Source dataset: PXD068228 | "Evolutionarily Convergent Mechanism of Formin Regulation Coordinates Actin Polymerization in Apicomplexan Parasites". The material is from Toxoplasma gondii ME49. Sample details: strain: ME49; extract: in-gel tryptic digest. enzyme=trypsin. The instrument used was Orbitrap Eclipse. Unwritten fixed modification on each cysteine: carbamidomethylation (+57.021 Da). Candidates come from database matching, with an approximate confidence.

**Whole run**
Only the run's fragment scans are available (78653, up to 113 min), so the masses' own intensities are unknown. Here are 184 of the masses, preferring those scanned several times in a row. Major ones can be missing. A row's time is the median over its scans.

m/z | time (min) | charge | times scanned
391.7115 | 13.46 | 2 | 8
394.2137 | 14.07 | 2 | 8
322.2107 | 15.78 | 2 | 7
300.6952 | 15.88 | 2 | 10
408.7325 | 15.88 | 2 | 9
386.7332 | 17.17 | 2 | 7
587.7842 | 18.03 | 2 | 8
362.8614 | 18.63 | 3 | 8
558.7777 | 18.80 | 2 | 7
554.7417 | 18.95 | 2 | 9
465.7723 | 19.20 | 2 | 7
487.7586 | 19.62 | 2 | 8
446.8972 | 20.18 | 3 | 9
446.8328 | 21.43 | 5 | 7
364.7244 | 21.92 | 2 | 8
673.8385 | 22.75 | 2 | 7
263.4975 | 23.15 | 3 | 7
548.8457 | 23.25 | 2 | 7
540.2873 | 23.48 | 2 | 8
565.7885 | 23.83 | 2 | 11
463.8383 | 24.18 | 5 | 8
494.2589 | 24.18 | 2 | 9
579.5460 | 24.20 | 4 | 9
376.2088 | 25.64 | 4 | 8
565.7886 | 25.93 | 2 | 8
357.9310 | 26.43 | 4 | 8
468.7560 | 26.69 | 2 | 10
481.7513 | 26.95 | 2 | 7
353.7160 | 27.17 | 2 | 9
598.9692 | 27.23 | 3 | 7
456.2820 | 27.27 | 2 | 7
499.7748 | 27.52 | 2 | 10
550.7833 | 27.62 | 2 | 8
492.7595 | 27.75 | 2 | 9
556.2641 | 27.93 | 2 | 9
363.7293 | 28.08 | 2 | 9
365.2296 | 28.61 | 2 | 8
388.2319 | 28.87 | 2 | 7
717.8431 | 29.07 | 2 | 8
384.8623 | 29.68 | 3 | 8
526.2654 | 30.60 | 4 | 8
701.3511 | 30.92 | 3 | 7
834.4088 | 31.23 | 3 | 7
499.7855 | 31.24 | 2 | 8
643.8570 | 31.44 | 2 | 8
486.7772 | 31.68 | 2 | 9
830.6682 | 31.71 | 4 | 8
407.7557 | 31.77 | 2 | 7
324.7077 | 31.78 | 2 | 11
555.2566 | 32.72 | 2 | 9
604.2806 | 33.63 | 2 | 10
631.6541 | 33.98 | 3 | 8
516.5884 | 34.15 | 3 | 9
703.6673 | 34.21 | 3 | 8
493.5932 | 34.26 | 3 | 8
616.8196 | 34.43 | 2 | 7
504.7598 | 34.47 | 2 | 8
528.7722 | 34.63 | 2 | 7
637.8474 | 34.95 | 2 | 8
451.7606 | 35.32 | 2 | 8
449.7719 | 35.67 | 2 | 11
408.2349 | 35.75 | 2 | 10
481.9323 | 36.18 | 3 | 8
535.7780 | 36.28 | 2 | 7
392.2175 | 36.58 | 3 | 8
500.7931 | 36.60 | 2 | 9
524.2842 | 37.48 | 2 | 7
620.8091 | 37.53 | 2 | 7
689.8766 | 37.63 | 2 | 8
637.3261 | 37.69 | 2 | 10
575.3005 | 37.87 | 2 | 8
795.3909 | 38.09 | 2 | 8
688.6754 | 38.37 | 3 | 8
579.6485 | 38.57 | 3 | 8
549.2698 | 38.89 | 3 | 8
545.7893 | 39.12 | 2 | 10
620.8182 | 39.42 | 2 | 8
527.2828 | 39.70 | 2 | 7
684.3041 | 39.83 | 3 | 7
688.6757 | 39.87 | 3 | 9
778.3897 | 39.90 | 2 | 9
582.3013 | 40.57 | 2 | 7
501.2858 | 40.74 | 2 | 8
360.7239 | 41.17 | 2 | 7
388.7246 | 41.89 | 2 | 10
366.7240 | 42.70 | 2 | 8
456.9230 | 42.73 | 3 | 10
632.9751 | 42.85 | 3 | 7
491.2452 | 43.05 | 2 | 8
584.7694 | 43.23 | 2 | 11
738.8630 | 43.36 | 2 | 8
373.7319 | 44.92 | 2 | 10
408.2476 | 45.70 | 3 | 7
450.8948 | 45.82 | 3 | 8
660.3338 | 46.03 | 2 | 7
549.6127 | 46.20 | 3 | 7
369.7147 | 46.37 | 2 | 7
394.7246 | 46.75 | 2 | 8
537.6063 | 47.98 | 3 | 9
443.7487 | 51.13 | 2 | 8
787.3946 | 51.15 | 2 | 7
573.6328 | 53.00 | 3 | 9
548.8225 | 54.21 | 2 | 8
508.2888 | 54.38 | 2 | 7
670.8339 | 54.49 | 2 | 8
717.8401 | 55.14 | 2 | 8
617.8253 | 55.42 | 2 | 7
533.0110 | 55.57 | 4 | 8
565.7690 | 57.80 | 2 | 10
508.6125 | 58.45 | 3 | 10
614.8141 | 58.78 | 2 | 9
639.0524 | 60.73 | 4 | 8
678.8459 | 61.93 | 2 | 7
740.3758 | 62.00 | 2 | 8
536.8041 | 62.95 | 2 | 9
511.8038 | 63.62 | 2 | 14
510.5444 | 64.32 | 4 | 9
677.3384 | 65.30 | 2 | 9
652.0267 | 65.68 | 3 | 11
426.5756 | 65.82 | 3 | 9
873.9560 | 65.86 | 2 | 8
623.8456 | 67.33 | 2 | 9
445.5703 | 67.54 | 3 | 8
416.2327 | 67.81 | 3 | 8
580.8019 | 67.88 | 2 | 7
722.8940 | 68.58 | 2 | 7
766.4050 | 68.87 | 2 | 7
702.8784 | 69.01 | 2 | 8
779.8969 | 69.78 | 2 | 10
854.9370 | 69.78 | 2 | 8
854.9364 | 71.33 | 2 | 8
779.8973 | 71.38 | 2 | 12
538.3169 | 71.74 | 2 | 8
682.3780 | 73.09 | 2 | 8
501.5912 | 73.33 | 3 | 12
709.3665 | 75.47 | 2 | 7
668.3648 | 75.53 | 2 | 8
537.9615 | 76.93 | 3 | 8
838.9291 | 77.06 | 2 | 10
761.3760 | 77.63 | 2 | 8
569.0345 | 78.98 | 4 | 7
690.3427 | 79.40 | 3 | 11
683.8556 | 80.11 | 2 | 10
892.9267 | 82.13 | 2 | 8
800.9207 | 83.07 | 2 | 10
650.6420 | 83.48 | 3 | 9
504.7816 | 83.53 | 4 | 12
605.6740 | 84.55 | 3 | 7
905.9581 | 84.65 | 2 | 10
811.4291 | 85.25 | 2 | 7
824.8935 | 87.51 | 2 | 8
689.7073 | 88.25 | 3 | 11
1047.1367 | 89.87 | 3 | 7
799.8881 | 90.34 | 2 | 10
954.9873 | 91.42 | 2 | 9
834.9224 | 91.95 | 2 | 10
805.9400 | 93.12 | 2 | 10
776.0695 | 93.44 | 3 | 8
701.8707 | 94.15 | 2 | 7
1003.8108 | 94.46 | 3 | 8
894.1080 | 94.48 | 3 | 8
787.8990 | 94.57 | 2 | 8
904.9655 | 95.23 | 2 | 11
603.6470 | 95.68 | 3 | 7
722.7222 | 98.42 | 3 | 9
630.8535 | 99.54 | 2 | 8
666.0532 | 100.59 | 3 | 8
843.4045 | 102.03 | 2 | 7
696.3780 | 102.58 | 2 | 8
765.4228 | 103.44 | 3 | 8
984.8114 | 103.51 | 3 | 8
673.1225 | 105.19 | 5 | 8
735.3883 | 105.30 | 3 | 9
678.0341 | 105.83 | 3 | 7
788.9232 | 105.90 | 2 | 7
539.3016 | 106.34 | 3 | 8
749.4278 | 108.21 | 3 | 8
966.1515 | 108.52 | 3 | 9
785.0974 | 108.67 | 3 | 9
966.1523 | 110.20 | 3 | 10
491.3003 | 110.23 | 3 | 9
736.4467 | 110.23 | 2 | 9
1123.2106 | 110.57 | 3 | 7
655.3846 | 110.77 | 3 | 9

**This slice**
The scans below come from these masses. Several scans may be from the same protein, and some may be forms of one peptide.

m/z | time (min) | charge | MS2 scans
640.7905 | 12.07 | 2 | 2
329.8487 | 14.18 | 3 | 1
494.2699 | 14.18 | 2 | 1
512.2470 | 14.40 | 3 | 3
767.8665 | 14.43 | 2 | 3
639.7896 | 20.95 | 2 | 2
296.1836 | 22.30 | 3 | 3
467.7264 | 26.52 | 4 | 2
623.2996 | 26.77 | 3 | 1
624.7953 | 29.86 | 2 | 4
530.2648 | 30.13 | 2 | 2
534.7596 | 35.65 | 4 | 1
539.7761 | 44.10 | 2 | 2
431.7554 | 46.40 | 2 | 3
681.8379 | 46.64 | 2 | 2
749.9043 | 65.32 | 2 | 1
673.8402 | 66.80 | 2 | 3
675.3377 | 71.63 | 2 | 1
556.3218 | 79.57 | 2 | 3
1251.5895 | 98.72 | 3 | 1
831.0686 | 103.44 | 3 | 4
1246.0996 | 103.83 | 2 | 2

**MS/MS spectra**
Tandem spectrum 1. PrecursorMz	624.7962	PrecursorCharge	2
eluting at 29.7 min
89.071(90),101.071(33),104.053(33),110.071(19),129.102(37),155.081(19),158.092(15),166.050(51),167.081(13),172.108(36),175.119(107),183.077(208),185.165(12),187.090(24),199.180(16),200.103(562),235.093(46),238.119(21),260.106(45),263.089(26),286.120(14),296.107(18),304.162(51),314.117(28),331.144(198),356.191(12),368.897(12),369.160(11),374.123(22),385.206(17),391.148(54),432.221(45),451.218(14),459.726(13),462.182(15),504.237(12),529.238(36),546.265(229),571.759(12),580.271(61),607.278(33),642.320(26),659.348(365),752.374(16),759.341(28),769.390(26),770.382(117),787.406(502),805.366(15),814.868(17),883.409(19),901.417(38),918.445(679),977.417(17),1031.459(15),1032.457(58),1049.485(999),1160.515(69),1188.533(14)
Fragment assignments:
m/z 175.119: y(1)
m/z 304.162: y(2)
m/z 432.221: y(3)
m/z 546.265: y(4)
m/z 659.348: y(5)
m/z 787.406: y(6)
m/z 918.445: y(7)
m/z 459.726: y(7) 2+
m/z 1049.485: y(8)
m/z 200.103: b(2)
m/z 331.144: b(3)
m/z 462.182: b(4)
m/z 158.092: y(1)-NH3
m/z 529.238: y(4)-NH3
m/z 642.320: y(5)-NH3
m/z 769.390: y(6)-H2O
m/z 770.382: y(6)-NH3
m/z 385.206: y(6)-H2O 2+
m/z 901.417: y(7)-NH3
m/z 451.218: y(7)-NH3 2+
m/z 1032.457: y(8)-NH3
m/z 1160.515: y(9)-NH3
m/z 580.271: y(9)-H2O 2+
m/z 183.077: b(2)-NH3
m/z 314.117: b(3)-NH3
m/z 172.108: a(2)
m/z 235.093: internal MM-CO
m/z 260.106: internal QM
m/z 263.089: internal MM
m/z 356.191: internal QLN
m/z 391.148: internal QMM
m/z 101.071: Imm-Q
m/z 104.053: Imm-M
Top candidate: AQMMQLNQER
P(correct): 99%
Next best: none found

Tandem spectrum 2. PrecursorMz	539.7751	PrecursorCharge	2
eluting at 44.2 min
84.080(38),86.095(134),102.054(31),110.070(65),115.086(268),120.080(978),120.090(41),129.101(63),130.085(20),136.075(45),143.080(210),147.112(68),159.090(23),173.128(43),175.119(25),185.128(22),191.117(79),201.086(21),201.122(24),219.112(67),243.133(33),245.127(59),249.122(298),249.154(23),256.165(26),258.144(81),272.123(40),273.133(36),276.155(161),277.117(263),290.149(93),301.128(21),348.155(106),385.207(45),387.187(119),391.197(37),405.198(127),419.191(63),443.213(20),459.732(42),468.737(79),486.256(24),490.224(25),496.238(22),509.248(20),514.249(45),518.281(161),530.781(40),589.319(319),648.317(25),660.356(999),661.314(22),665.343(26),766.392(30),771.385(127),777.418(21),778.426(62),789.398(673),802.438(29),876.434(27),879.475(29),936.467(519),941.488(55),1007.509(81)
Fragment assignments:
m/z 147.112: y(1)
m/z 276.155: y(2)
m/z 405.198: y(3)
m/z 518.281: y(4)
m/z 589.319: y(5)
m/z 660.356: y(6)
m/z 789.398: y(7)
m/z 936.467: y(8)
m/z 468.737: y(8) 2+
m/z 1007.509: y(9)
m/z 143.080: b(2)
m/z 290.149: b(3)
m/z 419.191: b(4)
m/z 490.224: b(5)
m/z 129.101: y(1)-H2O
m/z 130.085: y(1)-NH3
m/z 258.144: y(2)-H2O
m/z 387.187: y(3)-H2O
m/z 771.385: y(7)-H2O
m/z 459.732: y(8)-H2O 2+
m/z 115.086: a(2)
m/z 391.197: a(4)
m/z 185.128: internal AL
m/z 191.117: internal AF-CO
m/z 201.086: internal EA
m/z 219.112: internal AF
m/z 243.133: internal LE
m/z 249.122: internal FE-CO
m/z 256.165: internal AAL
m/z 272.123: internal EAA
m/z 277.117: internal FE
m/z 348.155: internal AFE
m/z 385.207: internal EAAL
m/z 443.213: internal ALEE
m/z 84.080: Imm-K-NH3
m/z 86.095: Imm-L/I
m/z 102.054: Imm-E
m/z 120.080: Imm-F
Top candidate: AAFEAALEEK
P(correct): 99%
Next best: none found

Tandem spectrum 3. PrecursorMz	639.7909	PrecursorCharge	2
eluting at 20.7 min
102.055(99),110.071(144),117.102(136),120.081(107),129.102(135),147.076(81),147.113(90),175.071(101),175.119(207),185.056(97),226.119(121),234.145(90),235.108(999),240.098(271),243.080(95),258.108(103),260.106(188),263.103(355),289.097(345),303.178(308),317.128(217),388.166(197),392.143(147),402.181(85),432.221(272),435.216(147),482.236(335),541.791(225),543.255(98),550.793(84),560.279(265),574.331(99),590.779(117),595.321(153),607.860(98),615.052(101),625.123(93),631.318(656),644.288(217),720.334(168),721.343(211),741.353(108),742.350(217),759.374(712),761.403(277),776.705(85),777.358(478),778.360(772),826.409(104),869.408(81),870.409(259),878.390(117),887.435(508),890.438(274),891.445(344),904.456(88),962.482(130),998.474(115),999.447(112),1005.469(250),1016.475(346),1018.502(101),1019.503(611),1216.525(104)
Fragment assignments:
m/z 175.119: y(1)
m/z 303.178: y(2)
m/z 432.221: y(3)
m/z 560.279: y(4)
m/z 631.318: y(5)
m/z 759.374: y(6)
m/z 887.435: y(7)
m/z 1016.475: y(8)
m/z 263.103: b(2)
m/z 392.143: b(3)
m/z 543.255: y(4)-NH3
m/z 742.350: y(6)-NH3
m/z 870.409: y(7)-NH3
m/z 435.216: y(7)-H2O 2+
m/z 998.474: y(8)-H2O
m/z 999.447: y(8)-NH3
m/z 235.108: a(2)
m/z 240.098: internal EQ-H2O
m/z 258.108: internal EQ
m/z 102.055: Imm-E
m/z 120.081: Imm-F
Top candidate: DFEQQAQEQR
P(correct): 99%
Next best: none found
Probable second peptide in the scan: VCGAIGPCTGTGK (2+), giving y(1) 147.113, b(2) 260.106, b(3) 317.128, b(4) 388.166, y(7) 720.334, y(8) 777.358, y(9) 890.438, y(11) 1018.502

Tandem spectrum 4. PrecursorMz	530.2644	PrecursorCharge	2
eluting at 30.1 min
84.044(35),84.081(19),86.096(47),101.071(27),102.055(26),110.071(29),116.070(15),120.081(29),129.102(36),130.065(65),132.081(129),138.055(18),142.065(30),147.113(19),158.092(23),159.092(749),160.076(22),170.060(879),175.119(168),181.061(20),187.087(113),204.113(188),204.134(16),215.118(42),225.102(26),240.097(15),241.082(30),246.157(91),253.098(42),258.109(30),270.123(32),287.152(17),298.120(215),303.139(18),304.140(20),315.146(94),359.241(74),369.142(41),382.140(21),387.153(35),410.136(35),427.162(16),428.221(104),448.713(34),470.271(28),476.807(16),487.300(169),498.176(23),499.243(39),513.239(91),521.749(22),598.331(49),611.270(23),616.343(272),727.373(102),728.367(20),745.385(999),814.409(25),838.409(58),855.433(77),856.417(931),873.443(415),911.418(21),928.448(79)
Fragment assignments:
m/z 175.119: y(1)
m/z 246.157: y(2)
m/z 359.241: y(3)
m/z 487.300: y(4)
m/z 616.343: y(5)
m/z 745.385: y(6)
m/z 873.443: y(7)
m/z 315.146: b(2)
m/z 158.092: y(1)-NH3
m/z 470.271: y(4)-NH3
m/z 598.331: y(5)-H2O
m/z 727.373: y(6)-H2O
m/z 855.433: y(7)-H2O
m/z 856.417: y(7)-NH3
m/z 428.221: y(7)-H2O 2+
m/z 298.120: b(2)-NH3
m/z 427.162: b(3)-NH3
m/z 287.152: a(2)
m/z 521.749: precursor-NH3 2+
m/z 240.097: internal QE-H2O
m/z 258.109: internal QE
m/z 369.142: internal QEE-H2O
m/z 387.153: internal QEE
m/z 84.044: Imm-E-H2O
m/z 86.096: Imm-L/I
m/z 101.071: Imm-Q
m/z 102.055: Imm-E
m/z 159.092: Imm-W
Top candidate: WQEEQLAR
P(correct): 99%
Next best: none found

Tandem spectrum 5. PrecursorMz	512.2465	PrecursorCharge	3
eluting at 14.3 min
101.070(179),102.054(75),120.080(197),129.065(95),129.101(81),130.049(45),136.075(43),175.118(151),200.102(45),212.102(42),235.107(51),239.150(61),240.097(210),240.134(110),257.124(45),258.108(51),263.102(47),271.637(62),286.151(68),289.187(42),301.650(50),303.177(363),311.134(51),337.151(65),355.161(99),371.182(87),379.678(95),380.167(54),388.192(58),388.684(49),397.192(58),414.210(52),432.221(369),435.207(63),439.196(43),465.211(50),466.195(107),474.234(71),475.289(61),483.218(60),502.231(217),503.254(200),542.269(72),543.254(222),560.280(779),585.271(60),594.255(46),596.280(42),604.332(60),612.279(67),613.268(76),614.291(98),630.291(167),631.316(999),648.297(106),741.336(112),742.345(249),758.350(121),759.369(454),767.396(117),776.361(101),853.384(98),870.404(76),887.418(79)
Relative to scan 3, this peptide measures about 256.15 Da heavier. Recurring here: that scan's y(1), y(2), y(3), y(4), y(5), y(6) and y(7). Shifted by that mass: scan 3's b(3) to 648.297 (b(5) here).
Fragment assignments:
m/z 175.118: y(1)
m/z 303.177: y(2)
m/z 432.221: y(3)
m/z 560.280: y(4)
m/z 631.316: y(5)
m/z 759.369: y(6)
m/z 887.418: y(7)
m/z 648.297: b(5)
m/z 776.361: b(6)
m/z 388.684: b(6) 2+
m/z 286.151: y(2)-NH3
m/z 414.210: y(3)-H2O
m/z 542.269: y(4)-H2O
m/z 543.254: y(4)-NH3
m/z 271.637: y(4)-H2O 2+
m/z 614.291: y(5)-NH3
m/z 742.345: y(6)-NH3
m/z 371.182: y(6)-H2O 2+
m/z 870.404: y(7)-NH3
m/z 435.207: y(7)-H2O 2+
m/z 239.150: b(2)-H2O
m/z 240.134: b(2)-NH3
m/z 120.080: b(2)-H2O 2+
m/z 355.161: b(3)-NH3
m/z 502.231: b(4)-NH3
m/z 630.291: b(5)-H2O
m/z 758.350: b(6)-H2O
m/z 379.678: b(6)-H2O 2+
m/z 380.167: b(6)-NH3 2+
m/z 101.070: a(1)
m/z 200.102: internal QA
m/z 235.107: internal DF-CO
m/z 240.097: internal EQ-H2O
m/z 257.124: internal QQ
m/z 258.108: internal EQ
m/z 263.102: internal DF
m/z 102.054: Imm-E
Top candidate: QKDFEQQAQEQR
P(correct): 99%
Next best: none found

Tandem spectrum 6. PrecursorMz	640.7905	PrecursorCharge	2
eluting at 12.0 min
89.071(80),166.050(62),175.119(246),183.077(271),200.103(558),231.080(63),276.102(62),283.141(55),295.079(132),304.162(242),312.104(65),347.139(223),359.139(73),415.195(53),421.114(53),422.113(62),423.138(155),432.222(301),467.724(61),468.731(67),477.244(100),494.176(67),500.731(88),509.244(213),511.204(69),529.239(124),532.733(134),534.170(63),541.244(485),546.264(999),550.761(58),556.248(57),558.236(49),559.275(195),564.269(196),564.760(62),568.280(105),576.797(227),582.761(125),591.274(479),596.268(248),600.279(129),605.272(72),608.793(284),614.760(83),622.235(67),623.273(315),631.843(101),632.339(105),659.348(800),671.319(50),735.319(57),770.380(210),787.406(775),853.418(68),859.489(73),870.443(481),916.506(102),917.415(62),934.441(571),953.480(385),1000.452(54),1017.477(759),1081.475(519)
Relative to scan 1, the neutral mass is about 31.99 Da heavier. Recurring here: that scan's b(2), y(1), y(2), y(3), y(4), y(5) and y(6). Shifted by that mass: scan 1's b(4) to 494.176, y(8) to 1081.475.
Fragment assignments:
m/z 175.119: y(1)
m/z 304.162: y(2)
m/z 432.222: y(3)
m/z 546.264: y(4)
m/z 659.348: y(5)
m/z 787.406: y(6)
m/z 934.441: y(7)
m/z 467.724: y(7) 2+
m/z 1081.475: y(8)
m/z 541.244: y(8) 2+
m/z 605.272: y(9) 2+
m/z 200.103: b(2)
m/z 347.139: b(3)
m/z 494.176: b(4)
m/z 622.235: b(5)
m/z 735.319: b(6)
m/z 415.195: y(3)-NH3
m/z 529.239: y(4)-NH3
m/z 770.380: y(6)-NH3
m/z 870.443: y(7)-CH4SO
m/z 917.415: y(7)-NH3
m/z 1017.477: y(8)-CH4SO
m/z 509.244: y(8)-CH4SO 2+
m/z 532.733: y(8)-NH3 2+
m/z 596.268: y(9)-H2O 2+
m/z 183.077: b(2)-NH3
m/z 283.141: b(3)-CH4SO
m/z 558.236: b(5)-CH4SO
m/z 671.319: b(6)-CH4SO
m/z 608.793: precursor-CH4SO 2+
m/z 276.102: internal QM(ox)
m/z 295.079: internal M(ox)M(ox)
m/z 423.138: internal QM(ox)M(ox)
Top candidate: AQM(ox)M(ox)QLNQER
P(correct): 99%
Next best: none found

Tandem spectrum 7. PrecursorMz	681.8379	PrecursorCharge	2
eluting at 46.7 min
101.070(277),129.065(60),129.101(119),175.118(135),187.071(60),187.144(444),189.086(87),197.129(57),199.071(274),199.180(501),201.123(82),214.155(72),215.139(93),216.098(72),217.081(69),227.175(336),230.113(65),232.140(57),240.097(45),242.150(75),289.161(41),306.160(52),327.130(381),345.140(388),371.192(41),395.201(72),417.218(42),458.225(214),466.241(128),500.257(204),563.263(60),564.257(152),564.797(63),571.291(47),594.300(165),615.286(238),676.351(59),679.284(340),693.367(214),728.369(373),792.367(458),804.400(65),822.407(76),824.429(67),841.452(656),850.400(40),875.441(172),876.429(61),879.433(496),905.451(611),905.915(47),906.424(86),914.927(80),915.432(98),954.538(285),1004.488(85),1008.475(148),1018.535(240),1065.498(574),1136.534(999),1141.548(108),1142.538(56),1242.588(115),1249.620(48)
Fragment assignments:
m/z 175.118: y(1)
m/z 289.161: y(2)
m/z 417.218: y(3)
m/z 564.257: y(4)
m/z 679.284: y(5)
m/z 792.367: y(6)
m/z 905.451: y(7)
m/z 1018.535: y(8)
m/z 217.081: b(2)
m/z 345.140: b(3)
m/z 458.225: b(4)
m/z 500.257: y(4)-CH4SO
m/z 615.286: y(5)-CH4SO
m/z 728.369: y(6)-CH4SO
m/z 841.452: y(7)-CH4SO
m/z 954.538: y(8)-CH4SO
m/z 564.797: y(9)-H2O 2+
m/z 199.071: b(2)-H2O
m/z 327.130: b(3)-H2O
m/z 189.086: a(2)
m/z 101.070: Imm-Q
Top candidate: DTQILLDM(ox)QNR
P(correct): 99%
Next best: none found
Probable second peptide in the scan: LLAGEGEVQAYGR (2+), giving b(2) 227.175, y(2) 232.140, y(3) 395.201, y(4) 466.241, y(5) 594.300, y(6) 693.367, y(7) 822.407, y(8) 879.433, y(9) 1008.475, y(10) 1065.498, y(11) 1136.534, y(12) 1249.620

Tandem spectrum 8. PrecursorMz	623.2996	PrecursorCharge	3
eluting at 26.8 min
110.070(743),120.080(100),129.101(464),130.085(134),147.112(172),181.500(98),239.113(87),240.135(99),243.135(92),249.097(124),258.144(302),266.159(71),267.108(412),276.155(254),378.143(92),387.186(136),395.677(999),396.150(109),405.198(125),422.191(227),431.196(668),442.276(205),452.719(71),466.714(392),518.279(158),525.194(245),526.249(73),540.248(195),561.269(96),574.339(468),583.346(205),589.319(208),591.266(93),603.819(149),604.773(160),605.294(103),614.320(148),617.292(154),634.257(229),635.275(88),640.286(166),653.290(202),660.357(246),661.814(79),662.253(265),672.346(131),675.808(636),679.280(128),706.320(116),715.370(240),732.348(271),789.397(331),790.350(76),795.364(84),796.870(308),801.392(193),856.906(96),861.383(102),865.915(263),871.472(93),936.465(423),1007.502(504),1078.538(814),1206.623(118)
Against scan 2, this peptide measures about 789.34 Da heavier. Recurring here: scan 2's y(2), y(3), y(4), y(5), y(6), y(7), y(8) and y(9).
Fragment assignments:
m/z 147.112: y(1)
m/z 276.155: y(2)
m/z 405.198: y(3)
m/z 518.279: y(4)
m/z 589.319: y(5)
m/z 660.357: y(6)
m/z 789.397: y(7)
m/z 936.465: y(8)
m/z 1007.502: y(9)
m/z 1078.538: y(10)
m/z 1206.623: y(11)
m/z 603.819: y(11) 2+
m/z 672.346: y(12) 2+
m/z 801.392: y(14) 2+
m/z 865.915: y(15) 2+
m/z 267.108: b(2)
m/z 396.150: b(3)
m/z 525.194: b(4)
m/z 662.253: b(5)
m/z 790.350: b(6)
m/z 395.677: b(6) 2+
m/z 861.383: b(7)
m/z 431.196: b(7) 2+
m/z 466.714: b(8) 2+
m/z 540.248: b(9) 2+
m/z 604.773: b(10) 2+
m/z 640.286: b(11) 2+
m/z 675.808: b(12) 2+
m/z 732.348: b(13) 2+
m/z 796.870: b(14) 2+
m/z 129.101: y(1)-H2O
m/z 130.085: y(1)-NH3
m/z 258.144: y(2)-H2O
m/z 387.186: y(3)-H2O
m/z 856.906: y(15)-H2O 2+
m/z 249.097: b(2)-H2O
m/z 378.143: b(3)-H2O
m/z 422.191: b(7)-H2O 2+
m/z 239.113: a(2)
m/z 634.257: a(5)
m/z 617.292: precursor-H2O 3+
m/z 243.135: internal LE
m/z 266.159: internal HK
m/z 110.070: Imm-H
m/z 120.080: Imm-F
Top candidate: HEEEHKAAFEAALEEK
P(correct): 99%
Next best: none found

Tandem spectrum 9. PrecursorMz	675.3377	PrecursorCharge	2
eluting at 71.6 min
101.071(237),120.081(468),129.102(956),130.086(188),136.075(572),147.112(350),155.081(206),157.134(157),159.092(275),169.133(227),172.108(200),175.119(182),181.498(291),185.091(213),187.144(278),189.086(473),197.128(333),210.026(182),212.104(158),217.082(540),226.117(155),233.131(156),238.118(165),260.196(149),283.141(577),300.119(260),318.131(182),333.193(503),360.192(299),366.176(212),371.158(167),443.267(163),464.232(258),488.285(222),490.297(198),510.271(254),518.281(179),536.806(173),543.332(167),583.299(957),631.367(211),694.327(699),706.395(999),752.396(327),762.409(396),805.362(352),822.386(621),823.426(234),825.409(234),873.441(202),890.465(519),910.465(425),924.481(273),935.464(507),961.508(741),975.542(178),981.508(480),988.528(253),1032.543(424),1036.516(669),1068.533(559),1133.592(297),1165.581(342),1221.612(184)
Fragment assignments:
m/z 147.112: y(1)
m/z 260.196: y(2)
m/z 518.281: y(4)
m/z 631.367: y(5)
m/z 762.409: y(6)
m/z 890.465: y(7)
m/z 961.508: y(8)
m/z 1032.543: y(9)
m/z 1133.592: y(10)
m/z 217.082: b(2)
m/z 318.131: b(3)
m/z 129.102: y(1)-H2O
m/z 130.086: y(1)-NH3
m/z 873.441: y(7)-NH3
m/z 300.119: b(3)-H2O
m/z 371.158: b(4)-H2O
m/z 189.086: a(2)
m/z 101.071: Imm-Q
Top candidate: SETAAQMLEEIK
P(correct): 99%
Next best: none found
Probable second peptide in the scan: ALPSASAFDLTTR (2+), giving y(1) 175.119, y(4) 490.297, y(6) 752.396, y(7) 823.426, y(8) 910.465, y(9) 981.508, y(10) 1068.533, y(11) 1165.581

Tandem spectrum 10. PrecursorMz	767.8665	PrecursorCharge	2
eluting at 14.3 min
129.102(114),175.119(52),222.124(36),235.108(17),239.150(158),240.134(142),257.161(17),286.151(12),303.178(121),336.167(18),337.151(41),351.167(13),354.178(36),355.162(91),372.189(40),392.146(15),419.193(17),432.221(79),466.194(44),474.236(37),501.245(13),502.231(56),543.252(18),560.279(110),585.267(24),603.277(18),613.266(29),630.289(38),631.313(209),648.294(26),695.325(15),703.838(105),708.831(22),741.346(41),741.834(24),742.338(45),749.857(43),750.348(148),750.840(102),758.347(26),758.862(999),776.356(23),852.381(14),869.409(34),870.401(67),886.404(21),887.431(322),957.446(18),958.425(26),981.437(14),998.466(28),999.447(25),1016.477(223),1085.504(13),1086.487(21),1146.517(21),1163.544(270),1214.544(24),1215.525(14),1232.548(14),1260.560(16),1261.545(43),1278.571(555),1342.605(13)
Same neutral mass as scan 5, in a different charge state and at about the same time. Recurring here: that scan's b(5), b(6), y(1), y(2), y(3), y(4), y(5) and y(7).
Fragment assignments:
m/z 175.119: y(1)
m/z 303.178: y(2)
m/z 432.221: y(3)
m/z 560.279: y(4)
m/z 631.313: y(5)
m/z 887.431: y(7)
m/z 1016.477: y(8)
m/z 1163.544: y(9)
m/z 1278.571: y(10)
m/z 703.838: y(11) 2+
m/z 257.161: b(2)
m/z 372.189: b(3)
m/z 648.294: b(5)
m/z 776.356: b(6)
m/z 1232.548: b(10)
m/z 286.151: y(2)-NH3
m/z 543.252: y(4)-NH3
m/z 742.338: y(6)-NH3
m/z 870.401: y(7)-NH3
m/z 998.466: y(8)-H2O
m/z 999.447: y(8)-NH3
m/z 1146.517: y(9)-NH3
m/z 1260.560: y(10)-H2O
m/z 1261.545: y(10)-NH3
m/z 695.325: y(11)-NH3 2+
m/z 239.150: b(2)-H2O
m/z 240.134: b(2)-NH3
m/z 354.178: b(3)-H2O
m/z 355.162: b(3)-NH3
m/z 501.245: b(4)-H2O
m/z 502.231: b(4)-NH3
m/z 630.289: b(5)-H2O
m/z 758.347: b(6)-H2O
m/z 886.404: b(7)-H2O
m/z 957.446: b(8)-H2O
m/z 958.425: b(8)-NH3
m/z 1085.504: b(9)-H2O
m/z 1086.487: b(9)-NH3
m/z 1214.544: b(10)-H2O
m/z 1215.525: b(10)-NH3
m/z 1342.605: b(11)-H2O
m/z 758.862: precursor-H2O 2+
m/z 392.146: internal DFE
Top candidate: QKDFEQQAQEQR
P(correct): 99%
Next best: none found

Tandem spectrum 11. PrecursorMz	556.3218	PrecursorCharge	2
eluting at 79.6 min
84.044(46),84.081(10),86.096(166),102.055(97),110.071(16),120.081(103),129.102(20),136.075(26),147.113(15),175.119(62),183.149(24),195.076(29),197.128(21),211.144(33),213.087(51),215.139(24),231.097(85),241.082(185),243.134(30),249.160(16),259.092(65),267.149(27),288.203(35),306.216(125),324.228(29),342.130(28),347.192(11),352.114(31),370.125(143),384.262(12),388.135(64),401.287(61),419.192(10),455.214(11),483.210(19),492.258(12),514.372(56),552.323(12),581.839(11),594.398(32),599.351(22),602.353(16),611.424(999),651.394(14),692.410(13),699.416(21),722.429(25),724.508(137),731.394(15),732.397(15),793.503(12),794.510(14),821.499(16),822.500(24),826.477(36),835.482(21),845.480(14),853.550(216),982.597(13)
Fragment assignments:
m/z 175.119: y(1)
m/z 288.203: y(2)
m/z 401.287: y(3)
m/z 514.372: y(4)
m/z 611.424: y(5)
m/z 306.216: y(5) 2+
m/z 724.508: y(6)
m/z 853.550: y(7)
m/z 982.597: y(8)
m/z 259.092: b(2)
m/z 388.135: b(3)
m/z 384.262: y(3)-NH3
m/z 594.398: y(5)-NH3
m/z 241.082: b(2)-H2O
m/z 370.125: b(3)-H2O
m/z 483.210: b(4)-H2O
m/z 102.055: a(1)
m/z 231.097: a(2)
m/z 183.149: internal LP-CO
m/z 211.144: internal LP
m/z 215.139: internal EL-CO
m/z 243.134: internal EL
m/z 324.228: internal LPL
m/z 84.044: Imm-E-H2O
m/z 86.096: Imm-L/I
Top candidate: EEELPLLIR
P(correct): 99%
Next best: none found
Probable second peptide in the scan: ALRPNVAVLEAALAEK (3+), giving y(1) 147.113, y(3) 347.192, b(5) 552.323, y(6) 602.353, b(6) 651.394, b(7) 722.429, y(7) 731.394, b(8) 821.499

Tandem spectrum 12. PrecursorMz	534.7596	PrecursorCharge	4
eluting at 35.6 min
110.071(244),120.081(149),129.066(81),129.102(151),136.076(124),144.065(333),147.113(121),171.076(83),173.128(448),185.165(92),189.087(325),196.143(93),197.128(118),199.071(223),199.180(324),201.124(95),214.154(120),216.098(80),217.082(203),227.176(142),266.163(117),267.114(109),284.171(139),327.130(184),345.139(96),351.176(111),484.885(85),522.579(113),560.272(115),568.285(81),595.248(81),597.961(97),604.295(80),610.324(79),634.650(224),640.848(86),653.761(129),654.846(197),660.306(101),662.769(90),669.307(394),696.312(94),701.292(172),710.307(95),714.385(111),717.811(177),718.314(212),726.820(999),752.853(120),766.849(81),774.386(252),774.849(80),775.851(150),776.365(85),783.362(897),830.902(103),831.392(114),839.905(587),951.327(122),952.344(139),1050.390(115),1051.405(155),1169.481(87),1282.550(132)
Fragment assignments:
m/z 147.113: y(1)
m/z 284.171: y(2)
m/z 669.307: y(10) 2+
m/z 726.820: y(11) 2+
m/z 484.885: y(11) 3+
m/z 783.362: y(12) 2+
m/z 522.579: y(12) 3+
m/z 839.905: y(13) 2+
m/z 560.272: y(13) 3+
m/z 597.961: y(14) 3+
m/z 217.082: b(2)
m/z 345.139: b(3)
m/z 129.102: y(1)-H2O
m/z 266.163: y(2)-H2O
m/z 660.306: y(10)-H2O 2+
m/z 717.811: y(11)-H2O 2+
m/z 718.314: y(11)-NH3 2+
m/z 774.849: y(12)-NH3 2+
m/z 830.902: y(13)-H2O 2+
m/z 831.392: y(13)-NH3 2+
m/z 199.071: b(2)-H2O
m/z 327.130: b(3)-H2O
m/z 189.087: a(2)
m/z 199.180: internal IL-CO
m/z 227.176: internal IL
m/z 110.071: Imm-H
Top candidate: DTQILLDMQNRHEEEHK
P(correct): 99%
Next best: none found

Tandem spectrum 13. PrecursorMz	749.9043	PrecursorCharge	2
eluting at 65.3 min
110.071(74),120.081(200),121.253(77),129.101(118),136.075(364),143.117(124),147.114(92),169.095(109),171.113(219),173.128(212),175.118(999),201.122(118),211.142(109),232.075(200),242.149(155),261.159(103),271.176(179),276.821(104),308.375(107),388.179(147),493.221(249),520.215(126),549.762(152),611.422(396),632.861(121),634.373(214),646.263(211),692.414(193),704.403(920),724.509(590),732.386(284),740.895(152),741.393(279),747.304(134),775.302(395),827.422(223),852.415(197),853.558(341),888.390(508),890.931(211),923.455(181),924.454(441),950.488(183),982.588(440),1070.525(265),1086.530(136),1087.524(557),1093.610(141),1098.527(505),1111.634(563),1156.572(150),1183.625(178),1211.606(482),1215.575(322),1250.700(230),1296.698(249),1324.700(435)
Relative to scan 11, the neutral mass is about 387.16 Da heavier. The peaks in common include scan 11's y(1), y(5), y(6), y(7) and y(8). Moved by the same mass: scan 11's b(2) to 646.263 (b(5) here), b(3) to 775.302 (b(6) here).
Fragment assignments:
m/z 175.118: y(1)
m/z 611.422: y(5)
m/z 724.509: y(6)
m/z 853.558: y(7)
m/z 982.588: y(8)
m/z 1111.634: y(9)
m/z 634.373: y(10) 2+
m/z 232.075: b(2)
m/z 388.179: b(3)
m/z 646.263: b(5)
m/z 775.302: b(6)
m/z 888.390: b(7)
m/z 493.221: b(8) 2+
m/z 1098.527: b(9)
m/z 549.762: b(9) 2+
m/z 1211.606: b(10)
m/z 1324.700: b(11)
m/z 271.176: y(2)-NH3
m/z 1093.610: y(9)-H2O
m/z 1250.700: y(10)-NH3
m/z 747.304: a(6)
m/z 1070.525: a(9)
m/z 1296.698: a(11)
m/z 740.895: precursor-H2O 2+
m/z 741.393: precursor-NH3 2+
m/z 211.142: internal LP
Top candidate: ACREEELPLLIR
P(correct): 99%
Next best: none found

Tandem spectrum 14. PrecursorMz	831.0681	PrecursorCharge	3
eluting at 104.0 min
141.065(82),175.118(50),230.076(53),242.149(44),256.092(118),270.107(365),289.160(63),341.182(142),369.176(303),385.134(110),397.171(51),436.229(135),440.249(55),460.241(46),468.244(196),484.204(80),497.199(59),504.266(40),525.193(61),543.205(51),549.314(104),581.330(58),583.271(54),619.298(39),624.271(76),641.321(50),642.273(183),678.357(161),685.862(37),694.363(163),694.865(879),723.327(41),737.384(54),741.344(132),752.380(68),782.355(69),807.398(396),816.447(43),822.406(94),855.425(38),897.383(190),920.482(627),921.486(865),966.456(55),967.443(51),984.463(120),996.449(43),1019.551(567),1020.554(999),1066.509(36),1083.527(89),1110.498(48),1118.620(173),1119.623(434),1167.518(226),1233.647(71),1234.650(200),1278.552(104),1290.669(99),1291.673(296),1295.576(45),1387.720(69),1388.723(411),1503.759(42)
Fragment assignments:
m/z 504.266: y(4)
m/z 619.298: y(5)
m/z 782.355: y(6)
m/z 897.383: y(7)
m/z 996.449: y(8)
m/z 1110.498: y(9)
m/z 1167.518: y(10)
m/z 1295.576: y(11)
m/z 242.149: b(2)
m/z 641.321: b(6)
m/z 984.463: b(9)
m/z 1083.527: b(10)
m/z 1278.552: y(11)-NH3
m/z 397.171: b(4)-NH3
m/z 737.384: b(7)-NH3
m/z 966.456: b(9)-H2O
m/z 967.443: b(9)-NH3
m/z 1066.509: b(10)-NH3
Top candidate: QLGDINIDDVLQGNVDYDDLEK
P(correct): 90%
Next best: none found
Probable second peptide in the scan: GTDPGDVVIEELFNR (2+), giving y(1) 175.118, y(2) 289.160, y(3) 436.229, b(6) 543.205, y(4) 549.314, b(7) 642.273, y(5) 678.357, b(8) 741.344, y(6) 807.398, y(7) 920.482, y(8) 1019.551, y(9) 1118.620, y(10) 1233.647, y(11) 1290.669, y(12) 1387.720

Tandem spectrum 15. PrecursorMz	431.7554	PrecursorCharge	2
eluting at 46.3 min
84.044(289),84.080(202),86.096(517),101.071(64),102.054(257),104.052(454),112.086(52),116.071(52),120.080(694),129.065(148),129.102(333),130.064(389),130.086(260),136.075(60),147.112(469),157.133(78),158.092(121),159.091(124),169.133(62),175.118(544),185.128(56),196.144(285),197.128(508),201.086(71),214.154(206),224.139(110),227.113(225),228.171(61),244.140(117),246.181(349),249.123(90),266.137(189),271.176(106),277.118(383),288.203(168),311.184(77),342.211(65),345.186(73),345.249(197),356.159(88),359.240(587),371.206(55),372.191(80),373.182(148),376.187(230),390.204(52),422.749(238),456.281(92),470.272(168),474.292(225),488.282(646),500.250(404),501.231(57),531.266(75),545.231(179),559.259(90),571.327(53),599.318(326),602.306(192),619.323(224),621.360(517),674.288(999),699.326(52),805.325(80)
Fragment assignments:
m/z 147.112: y(1)
m/z 246.181: y(2)
m/z 345.249: y(3)
m/z 474.292: y(4)
m/z 621.360: y(5)
m/z 311.184: y(5) 2+
m/z 129.102: y(1)-H2O
m/z 130.086: y(1)-NH3
m/z 228.171: y(2)-H2O
m/z 456.281: y(4)-H2O
m/z 224.139: b(2)-H2O
m/z 371.206: b(3)-H2O
m/z 372.191: b(3)-NH3
m/z 500.250: b(4)-H2O
m/z 501.231: b(4)-NH3
m/z 599.318: b(5)-H2O
m/z 101.071: a(1)
m/z 214.154: a(2)
m/z 422.749: precursor-H2O 2+
m/z 376.187: internal FEV
m/z 390.204: internal IFE
m/z 84.044: Imm-E-H2O
m/z 84.080: Imm-K-NH3
m/z 86.096: Imm-L/I
m/z 102.054: Imm-E
m/z 120.080: Imm-F
Top candidate: QIFEVVK
P(correct): 99%
Next best: none found

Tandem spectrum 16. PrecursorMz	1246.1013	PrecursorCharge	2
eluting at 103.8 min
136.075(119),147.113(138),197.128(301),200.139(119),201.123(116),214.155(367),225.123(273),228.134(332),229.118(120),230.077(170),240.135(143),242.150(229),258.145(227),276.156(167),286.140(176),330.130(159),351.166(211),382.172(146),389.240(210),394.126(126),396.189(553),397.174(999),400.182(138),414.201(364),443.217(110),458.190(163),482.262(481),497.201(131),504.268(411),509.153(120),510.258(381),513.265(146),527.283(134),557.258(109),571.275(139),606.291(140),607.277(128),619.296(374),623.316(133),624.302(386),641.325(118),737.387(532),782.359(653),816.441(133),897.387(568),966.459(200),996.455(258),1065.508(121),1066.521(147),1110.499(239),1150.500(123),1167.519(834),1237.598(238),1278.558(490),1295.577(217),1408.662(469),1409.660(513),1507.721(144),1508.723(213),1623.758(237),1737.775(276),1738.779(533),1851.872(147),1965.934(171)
Same neutral mass as scan 14, at another charge and at about the same time. Shared peaks include scan 14's y(4), y(5), y(6), y(7), y(8), y(9), y(10) and y(11).
Fragment assignments:
m/z 147.113: y(1)
m/z 276.156: y(2)
m/z 389.240: y(3)
m/z 504.268: y(4)
m/z 619.296: y(5)
m/z 782.359: y(6)
m/z 897.387: y(7)
m/z 996.455: y(8)
m/z 1110.499: y(9)
m/z 1167.519: y(10)
m/z 1295.577: y(11)
m/z 1408.662: y(12)
m/z 1507.721: y(13)
m/z 1737.775: y(15)
m/z 242.150: b(2)
m/z 414.201: b(4)
m/z 527.283: b(5)
m/z 641.325: b(6)
m/z 258.145: y(2)-H2O
m/z 1150.500: y(10)-NH3
m/z 1278.558: y(11)-NH3
m/z 225.123: b(2)-NH3
m/z 396.189: b(4)-H2O
m/z 397.174: b(4)-NH3
m/z 510.258: b(5)-NH3
m/z 623.316: b(6)-H2O
m/z 624.302: b(6)-NH3
m/z 737.387: b(7)-NH3
m/z 966.459: b(9)-H2O
m/z 214.155: a(2)
m/z 200.139: internal IN-CO
m/z 201.123: internal DI-CO
m/z 228.134: internal IN
m/z 229.118: internal DI
m/z 286.140: internal LGD
m/z 330.130: internal DDV
m/z 394.126: internal DYD
m/z 400.182: internal GDIN
m/z 443.217: internal IDDV
m/z 458.190: internal NIDD
m/z 509.153: internal DYDD
m/z 136.075: Imm-Y
m/z 1409.660: y(12) iso1
m/z 1508.723: y(13) iso1
m/z 1738.779: y(15) iso1
Top candidate: QLGDINIDDVLQGNVDYDDLEK
P(correct): 99%
Next best: none found

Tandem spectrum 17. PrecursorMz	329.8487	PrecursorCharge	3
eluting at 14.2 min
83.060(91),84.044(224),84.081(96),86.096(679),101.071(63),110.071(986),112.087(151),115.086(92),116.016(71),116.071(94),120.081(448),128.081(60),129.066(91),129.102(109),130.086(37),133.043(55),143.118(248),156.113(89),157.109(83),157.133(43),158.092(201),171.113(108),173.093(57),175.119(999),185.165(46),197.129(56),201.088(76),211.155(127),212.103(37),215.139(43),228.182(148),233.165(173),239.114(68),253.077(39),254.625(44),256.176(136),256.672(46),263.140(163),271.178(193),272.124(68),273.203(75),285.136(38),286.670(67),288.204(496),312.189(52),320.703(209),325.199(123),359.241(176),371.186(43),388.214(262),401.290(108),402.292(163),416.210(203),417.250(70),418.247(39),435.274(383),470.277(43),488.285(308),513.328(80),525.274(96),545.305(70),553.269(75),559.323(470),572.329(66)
Fragment assignments:
m/z 175.119: y(1)
m/z 288.204: y(2)
m/z 435.274: y(3)
m/z 572.329: y(4)
m/z 286.670: y(4) 2+
m/z 256.176: b(2)
m/z 416.210: b(3)
m/z 553.269: b(4)
m/z 157.109: y(1)-H2O
m/z 158.092: y(1)-NH3
m/z 271.178: y(2)-NH3
m/z 418.247: y(3)-NH3
m/z 120.081: b(2)-NH3 2+
m/z 228.182: a(2)
m/z 388.214: a(3)
m/z 525.274: a(4)
m/z 285.136: internal HF
m/z 86.096: Imm-L/I
m/z 110.071: Imm-H
m/z 112.087: Imm-R-NH3
m/z 133.043: Imm-C(cam)
Top candidate: RVCHFIR
P(correct): 99%
Next best: none found

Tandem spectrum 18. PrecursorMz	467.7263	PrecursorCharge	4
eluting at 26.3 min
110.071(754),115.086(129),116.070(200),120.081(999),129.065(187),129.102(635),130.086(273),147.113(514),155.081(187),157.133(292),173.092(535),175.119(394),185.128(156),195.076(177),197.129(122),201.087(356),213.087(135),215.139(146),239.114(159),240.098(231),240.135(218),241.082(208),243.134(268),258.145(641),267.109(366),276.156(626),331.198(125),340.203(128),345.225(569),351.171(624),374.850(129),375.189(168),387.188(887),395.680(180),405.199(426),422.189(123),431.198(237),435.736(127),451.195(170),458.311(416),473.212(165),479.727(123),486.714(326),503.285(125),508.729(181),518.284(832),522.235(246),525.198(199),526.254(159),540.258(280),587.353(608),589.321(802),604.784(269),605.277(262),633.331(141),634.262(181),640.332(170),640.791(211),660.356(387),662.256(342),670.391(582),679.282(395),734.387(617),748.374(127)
Same neutral mass as scan 8, at another charge and at about the same time. Recurring here: that scan's b(6) 2+, b(7) 2+, y(1), y(2), y(3), y(4), y(5) and y(6).
Fragment assignments:
m/z 147.113: y(1)
m/z 276.156: y(2)
m/z 405.199: y(3)
m/z 518.284: y(4)
m/z 589.321: y(5)
m/z 660.356: y(6)
m/z 267.109: b(2)
m/z 525.198: b(4)
m/z 662.256: b(5)
m/z 395.680: b(6) 2+
m/z 431.198: b(7) 2+
m/z 129.102: y(1)-H2O
m/z 130.086: y(1)-NH3
m/z 258.145: y(2)-H2O
m/z 387.188: y(3)-H2O
m/z 422.189: b(7)-H2O 2+
m/z 239.114: a(2)
m/z 634.262: a(5)
m/z 157.133: internal AL-CO
m/z 173.092: internal EA-CO
m/z 185.128: internal AL
m/z 201.087: internal EA
m/z 215.139: internal LE-CO
m/z 243.134: internal LE
m/z 110.071: Imm-H
m/z 120.081: Imm-F
Top candidate: HEEEHKAAFEAALEEK
P(correct): 99%
Next best: none found

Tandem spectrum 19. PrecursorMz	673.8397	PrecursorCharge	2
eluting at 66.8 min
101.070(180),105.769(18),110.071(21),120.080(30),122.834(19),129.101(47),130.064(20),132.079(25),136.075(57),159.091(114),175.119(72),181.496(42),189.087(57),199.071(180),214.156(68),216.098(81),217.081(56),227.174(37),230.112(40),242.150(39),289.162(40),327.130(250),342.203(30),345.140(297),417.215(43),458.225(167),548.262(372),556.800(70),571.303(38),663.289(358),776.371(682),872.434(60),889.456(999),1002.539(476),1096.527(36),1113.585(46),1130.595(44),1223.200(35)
Relative to scan 7, the neutral mass is about 16.00 Da lighter. The peaks in common include that scan's b(2), b(3), b(4), y(1), y(2) and y(3). Moved by the same mass: scan 7's y(4) to 548.262, y(5) to 663.289, y(6) to 776.371, y(7) to 889.456, y(8) to 1002.539.
Fragment assignments:
m/z 175.119: y(1)
m/z 289.162: y(2)
m/z 417.215: y(3)
m/z 548.262: y(4)
m/z 663.289: y(5)
m/z 776.371: y(6)
m/z 889.456: y(7)
m/z 1002.539: y(8)
m/z 1130.595: y(9)
m/z 217.081: b(2)
m/z 345.140: b(3)
m/z 458.225: b(4)
m/z 571.303: b(5)
m/z 872.434: y(7)-NH3
m/z 556.800: y(9)-H2O 2+
m/z 199.071: b(2)-H2O
m/z 327.130: b(3)-H2O
m/z 189.087: a(2)
m/z 214.156: internal QI-CO
m/z 227.174: internal IL
m/z 230.112: internal TQ
m/z 242.150: internal QI
m/z 342.203: internal LLD
m/z 101.070: Imm-Q
Top candidate: DTQILLDMQNR
P(correct): 99%
Next best: none found

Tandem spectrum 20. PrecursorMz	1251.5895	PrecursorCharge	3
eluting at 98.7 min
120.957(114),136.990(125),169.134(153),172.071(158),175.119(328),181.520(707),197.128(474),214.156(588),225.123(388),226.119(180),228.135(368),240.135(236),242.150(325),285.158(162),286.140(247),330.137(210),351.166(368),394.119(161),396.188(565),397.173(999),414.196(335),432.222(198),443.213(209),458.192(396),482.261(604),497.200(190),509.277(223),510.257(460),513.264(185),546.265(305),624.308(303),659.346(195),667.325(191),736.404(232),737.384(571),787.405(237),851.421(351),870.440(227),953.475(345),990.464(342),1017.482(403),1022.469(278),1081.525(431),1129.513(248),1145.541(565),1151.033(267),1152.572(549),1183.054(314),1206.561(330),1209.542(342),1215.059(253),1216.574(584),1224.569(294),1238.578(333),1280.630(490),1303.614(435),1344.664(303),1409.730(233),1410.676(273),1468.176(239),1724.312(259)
Compared with scan 6, this peptide measures about 2472.18 Da heavier. Shared peaks include that scan's y(1), y(3), y(4), y(5) and y(6).
Fragment assignments:
m/z 175.119: y(1)
m/z 432.222: y(3)
m/z 546.265: y(4)
m/z 659.346: y(5)
m/z 787.405: y(6)
m/z 1209.542: y(9)
m/z 1022.469: y(16) 2+
m/z 1129.513: y(18) 2+
m/z 1215.059: y(20) 2+
m/z 242.150: b(2)
m/z 414.196: b(4)
m/z 870.440: y(7)-CH4SO
m/z 1017.482: y(8)-CH4SO
m/z 1145.541: y(9)-CH4SO
m/z 1216.574: y(10)-CH4SO
m/z 1344.664: y(11)-CH4SO
m/z 990.464: y(16)-CH4SO 2+
m/z 225.123: b(2)-NH3
m/z 396.188: b(4)-H2O
m/z 397.173: b(4)-NH3
m/z 509.277: b(5)-H2O
m/z 510.257: b(5)-NH3
m/z 624.308: b(6)-NH3
m/z 736.404: b(7)-H2O
m/z 737.384: b(7)-NH3
m/z 851.421: b(8)-H2O
m/z 214.156: a(2)
m/z 286.140: internal LGD
m/z 443.213: internal IDDV
m/z 458.192: internal NIDD
Top candidate: QLGDINIDDVLQGNVDYDDLEKAQM(ox)M(ox)QLNQER
P(correct): 90%
Next best: none found

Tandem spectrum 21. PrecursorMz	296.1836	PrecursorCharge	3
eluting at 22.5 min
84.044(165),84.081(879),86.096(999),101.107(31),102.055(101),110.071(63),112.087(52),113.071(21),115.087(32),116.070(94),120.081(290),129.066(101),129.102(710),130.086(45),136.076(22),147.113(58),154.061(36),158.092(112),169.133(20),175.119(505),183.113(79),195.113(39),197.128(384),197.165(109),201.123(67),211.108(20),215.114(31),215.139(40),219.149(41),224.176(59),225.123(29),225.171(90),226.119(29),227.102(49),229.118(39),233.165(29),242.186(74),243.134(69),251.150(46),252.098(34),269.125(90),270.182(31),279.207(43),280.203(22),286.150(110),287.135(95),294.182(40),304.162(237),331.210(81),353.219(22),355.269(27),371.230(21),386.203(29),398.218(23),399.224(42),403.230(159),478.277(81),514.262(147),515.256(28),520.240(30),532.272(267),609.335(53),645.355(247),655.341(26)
Fragment assignments:
m/z 175.119: y(1)
m/z 304.162: y(2)
m/z 403.230: y(3)
m/z 532.272: y(4)
m/z 645.355: y(5)
m/z 242.186: b(2)
m/z 355.269: b(3)
m/z 158.092: y(1)-NH3
m/z 286.150: y(2)-H2O
m/z 287.135: y(2)-NH3
m/z 386.203: y(3)-NH3
m/z 514.262: y(4)-H2O
m/z 224.176: b(2)-H2O
m/z 169.133: b(3)-H2O 2+
m/z 201.123: internal EV-CO
m/z 211.108: internal EV-H2O
m/z 215.139: internal IE-CO
m/z 225.123: internal IE-H2O
m/z 229.118: internal EV
m/z 243.134: internal IE
m/z 353.219: internal KIE-H2O
m/z 371.230: internal KIE
m/z 84.044: Imm-E-H2O
m/z 84.081: Imm-K-NH3
m/z 86.096: Imm-L/I
m/z 101.107: Imm-K
m/z 102.055: Imm-E
m/z 112.087: Imm-R-NH3
Top candidate: LKIEVER
P(correct): 90%
Next best: none found

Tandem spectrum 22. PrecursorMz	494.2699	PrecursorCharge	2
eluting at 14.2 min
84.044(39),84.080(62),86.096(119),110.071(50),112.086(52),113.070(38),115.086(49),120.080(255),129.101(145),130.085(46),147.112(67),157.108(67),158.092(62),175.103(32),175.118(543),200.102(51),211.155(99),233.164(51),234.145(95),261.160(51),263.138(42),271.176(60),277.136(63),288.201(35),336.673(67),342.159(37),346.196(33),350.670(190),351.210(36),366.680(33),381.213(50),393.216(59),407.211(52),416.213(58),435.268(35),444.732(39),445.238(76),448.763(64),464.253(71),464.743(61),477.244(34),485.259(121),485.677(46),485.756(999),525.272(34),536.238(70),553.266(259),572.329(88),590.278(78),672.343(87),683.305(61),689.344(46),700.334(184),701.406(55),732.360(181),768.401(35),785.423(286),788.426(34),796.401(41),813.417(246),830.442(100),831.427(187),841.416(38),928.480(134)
Same neutral mass as scan 17, in a different charge state and at about the same time. The peaks in common include scan 17's b(4), y(1), y(2), y(3) and y(4).
Fragment assignments:
m/z 175.118: y(1)
m/z 288.201: y(2)
m/z 435.268: y(3)
m/z 572.329: y(4)
m/z 732.360: y(5)
m/z 366.680: y(5) 2+
m/z 831.427: y(6)
m/z 553.266: b(4)
m/z 277.136: b(4) 2+
m/z 700.334: b(5)
m/z 350.670: b(5) 2+
m/z 813.417: b(6)
m/z 407.211: b(6) 2+
m/z 157.108: y(1)-H2O
m/z 158.092: y(1)-NH3
m/z 271.176: y(2)-NH3
m/z 536.238: b(4)-NH3
m/z 683.305: b(5)-NH3
m/z 342.159: b(5)-NH3 2+
m/z 525.272: a(4)
m/z 672.343: a(5)
m/z 785.423: a(6)
m/z 485.259: precursor-H2O 2+
m/z 485.756: precursor-NH3 2+
m/z 233.164: internal FI-CO
m/z 261.160: internal FI
m/z 86.096: Imm-L/I
m/z 110.071: Imm-H
m/z 112.086: Imm-R-NH3
m/z 120.080: Imm-F
Top candidate: RVCHFIR
P(correct): 99%
Next best: none found

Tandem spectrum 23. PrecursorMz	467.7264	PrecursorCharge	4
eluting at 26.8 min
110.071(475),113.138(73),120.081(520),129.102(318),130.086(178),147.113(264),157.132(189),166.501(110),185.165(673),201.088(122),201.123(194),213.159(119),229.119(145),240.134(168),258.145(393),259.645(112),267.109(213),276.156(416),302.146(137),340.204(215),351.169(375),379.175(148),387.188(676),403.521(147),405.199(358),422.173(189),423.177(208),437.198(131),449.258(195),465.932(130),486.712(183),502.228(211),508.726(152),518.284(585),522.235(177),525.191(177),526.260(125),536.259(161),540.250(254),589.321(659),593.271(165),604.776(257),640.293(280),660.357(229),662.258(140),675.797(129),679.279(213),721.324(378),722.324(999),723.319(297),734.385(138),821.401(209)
Same precursor as scan 18 and at about the same time. Shared peaks include scan 18's b(4), b(5), y(1), y(2), y(3), y(4), y(5) and y(6).
Fragment assignments:
m/z 147.113: y(1)
m/z 276.156: y(2)
m/z 405.199: y(3)
m/z 518.284: y(4)
m/z 259.645: y(4) 2+
m/z 589.321: y(5)
m/z 660.357: y(6)
m/z 267.109: b(2)
m/z 525.191: b(4)
m/z 662.258: b(5)
m/z 540.250: b(9) 2+
m/z 604.776: b(10) 2+
m/z 403.521: b(10) 3+
m/z 640.293: b(11) 2+
m/z 129.102: y(1)-H2O
m/z 130.086: y(1)-NH3
m/z 258.145: y(2)-H2O
m/z 387.188: y(3)-H2O
m/z 201.088: internal EA
m/z 110.071: Imm-H
m/z 120.081: Imm-F
Top candidate: HEEEHKAAFEAALEEK
P(correct): 99%
Next best: none found

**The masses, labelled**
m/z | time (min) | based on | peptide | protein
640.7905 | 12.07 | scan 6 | AQM(ox)M(ox)QLNQER | Eukaryotic initiation factor-3 subunit 10, putative (S8GP08)
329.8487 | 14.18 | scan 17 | RVCHFIR | Eukaryotic initiation factor-3 subunit 10, putative (S8GP08)
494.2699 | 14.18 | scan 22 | RVCHFIR | Eukaryotic initiation factor-3 subunit 10, putative (S8GP08)
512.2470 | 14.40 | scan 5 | QKDFEQQAQEQR | Eukaryotic initiation factor-3 subunit 10, putative (S8GP08)
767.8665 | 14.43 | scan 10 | QKDFEQQAQEQR | Eukaryotic initiation factor-3 subunit 10, putative (S8GP08)
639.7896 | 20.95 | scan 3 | DFEQQAQEQR | Eukaryotic initiation factor-3 subunit 10, putative (S8GP08)
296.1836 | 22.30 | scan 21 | LKIEVER | Eukaryotic initiation factor-3 subunit 10, putative (S8GP08)
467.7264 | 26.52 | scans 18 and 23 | HEEEHKAAFEAALEEK | Eukaryotic initiation factor-3 subunit 10, putative (S8GP08)
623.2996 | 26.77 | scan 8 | HEEEHKAAFEAALEEK | Eukaryotic initiation factor-3 subunit 10, putative (S8GP08)
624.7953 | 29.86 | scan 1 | AQMMQLNQER | Eukaryotic initiation factor-3 subunit 10, putative (S8GP08)
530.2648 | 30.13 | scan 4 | WQEEQLAR | Eukaryotic initiation factor-3 subunit 10, putative (S8GP08)
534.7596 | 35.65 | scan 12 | DTQILLDMQNRHEEEHK | Eukaryotic initiation factor-3 subunit 10, putative (S8GP08)
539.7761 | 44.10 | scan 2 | AAFEAALEEK | Eukaryotic initiation factor-3 subunit 10, putative (S8GP08)
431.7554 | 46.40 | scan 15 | QIFEVVK | Eukaryotic initiation factor-3 subunit 10, putative (S8GP08)
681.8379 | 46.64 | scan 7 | DTQILLDM(ox)QNR | Eukaryotic initiation factor-3 subunit 10, putative (S8GP08)
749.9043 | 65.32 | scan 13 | ACREEELPLLIR | Eukaryotic initiation factor-3 subunit 10, putative (S8GP08)
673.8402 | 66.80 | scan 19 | DTQILLDMQNR | Eukaryotic initiation factor-3 subunit 10, putative (S8GP08)
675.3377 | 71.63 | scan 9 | SETAAQMLEEIK | Eukaryotic initiation factor-3 subunit 10, putative (S8GP08)
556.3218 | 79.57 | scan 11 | EEELPLLIR | Eukaryotic initiation factor-3 subunit 10, putative (S8GP08)
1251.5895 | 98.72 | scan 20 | QLGDINIDDVLQGNVDYDDLEKAQM(ox)M(ox)QLNQER | Eukaryotic initiation factor-3 subunit 10, putative (S8GP08)
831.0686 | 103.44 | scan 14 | QLGDINIDDVLQGNVDYDDLEK | Eukaryotic initiation factor-3 subunit 10, putative (S8GP08)
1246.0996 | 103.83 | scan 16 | QLGDINIDDVLQGNVDYDDLEK | Eukaryotic initiation factor-3 subunit 10, putative (S8GP08)

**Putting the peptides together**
- Scans 1, 2, 3, 4, 5, 6, 7, 8, 9, 10, 11, 12, 13, 14, 15, 16, 17, 18, 19, 20, 21, 22 and 23: 16 peptides of Eukaryotic initiation factor-3 subunit 10, putative (TGME49_201680, S8GP08). These scans cover residues 662-673, 689-720, 733-793, 808-819 and 845-851 of its 1033 residues.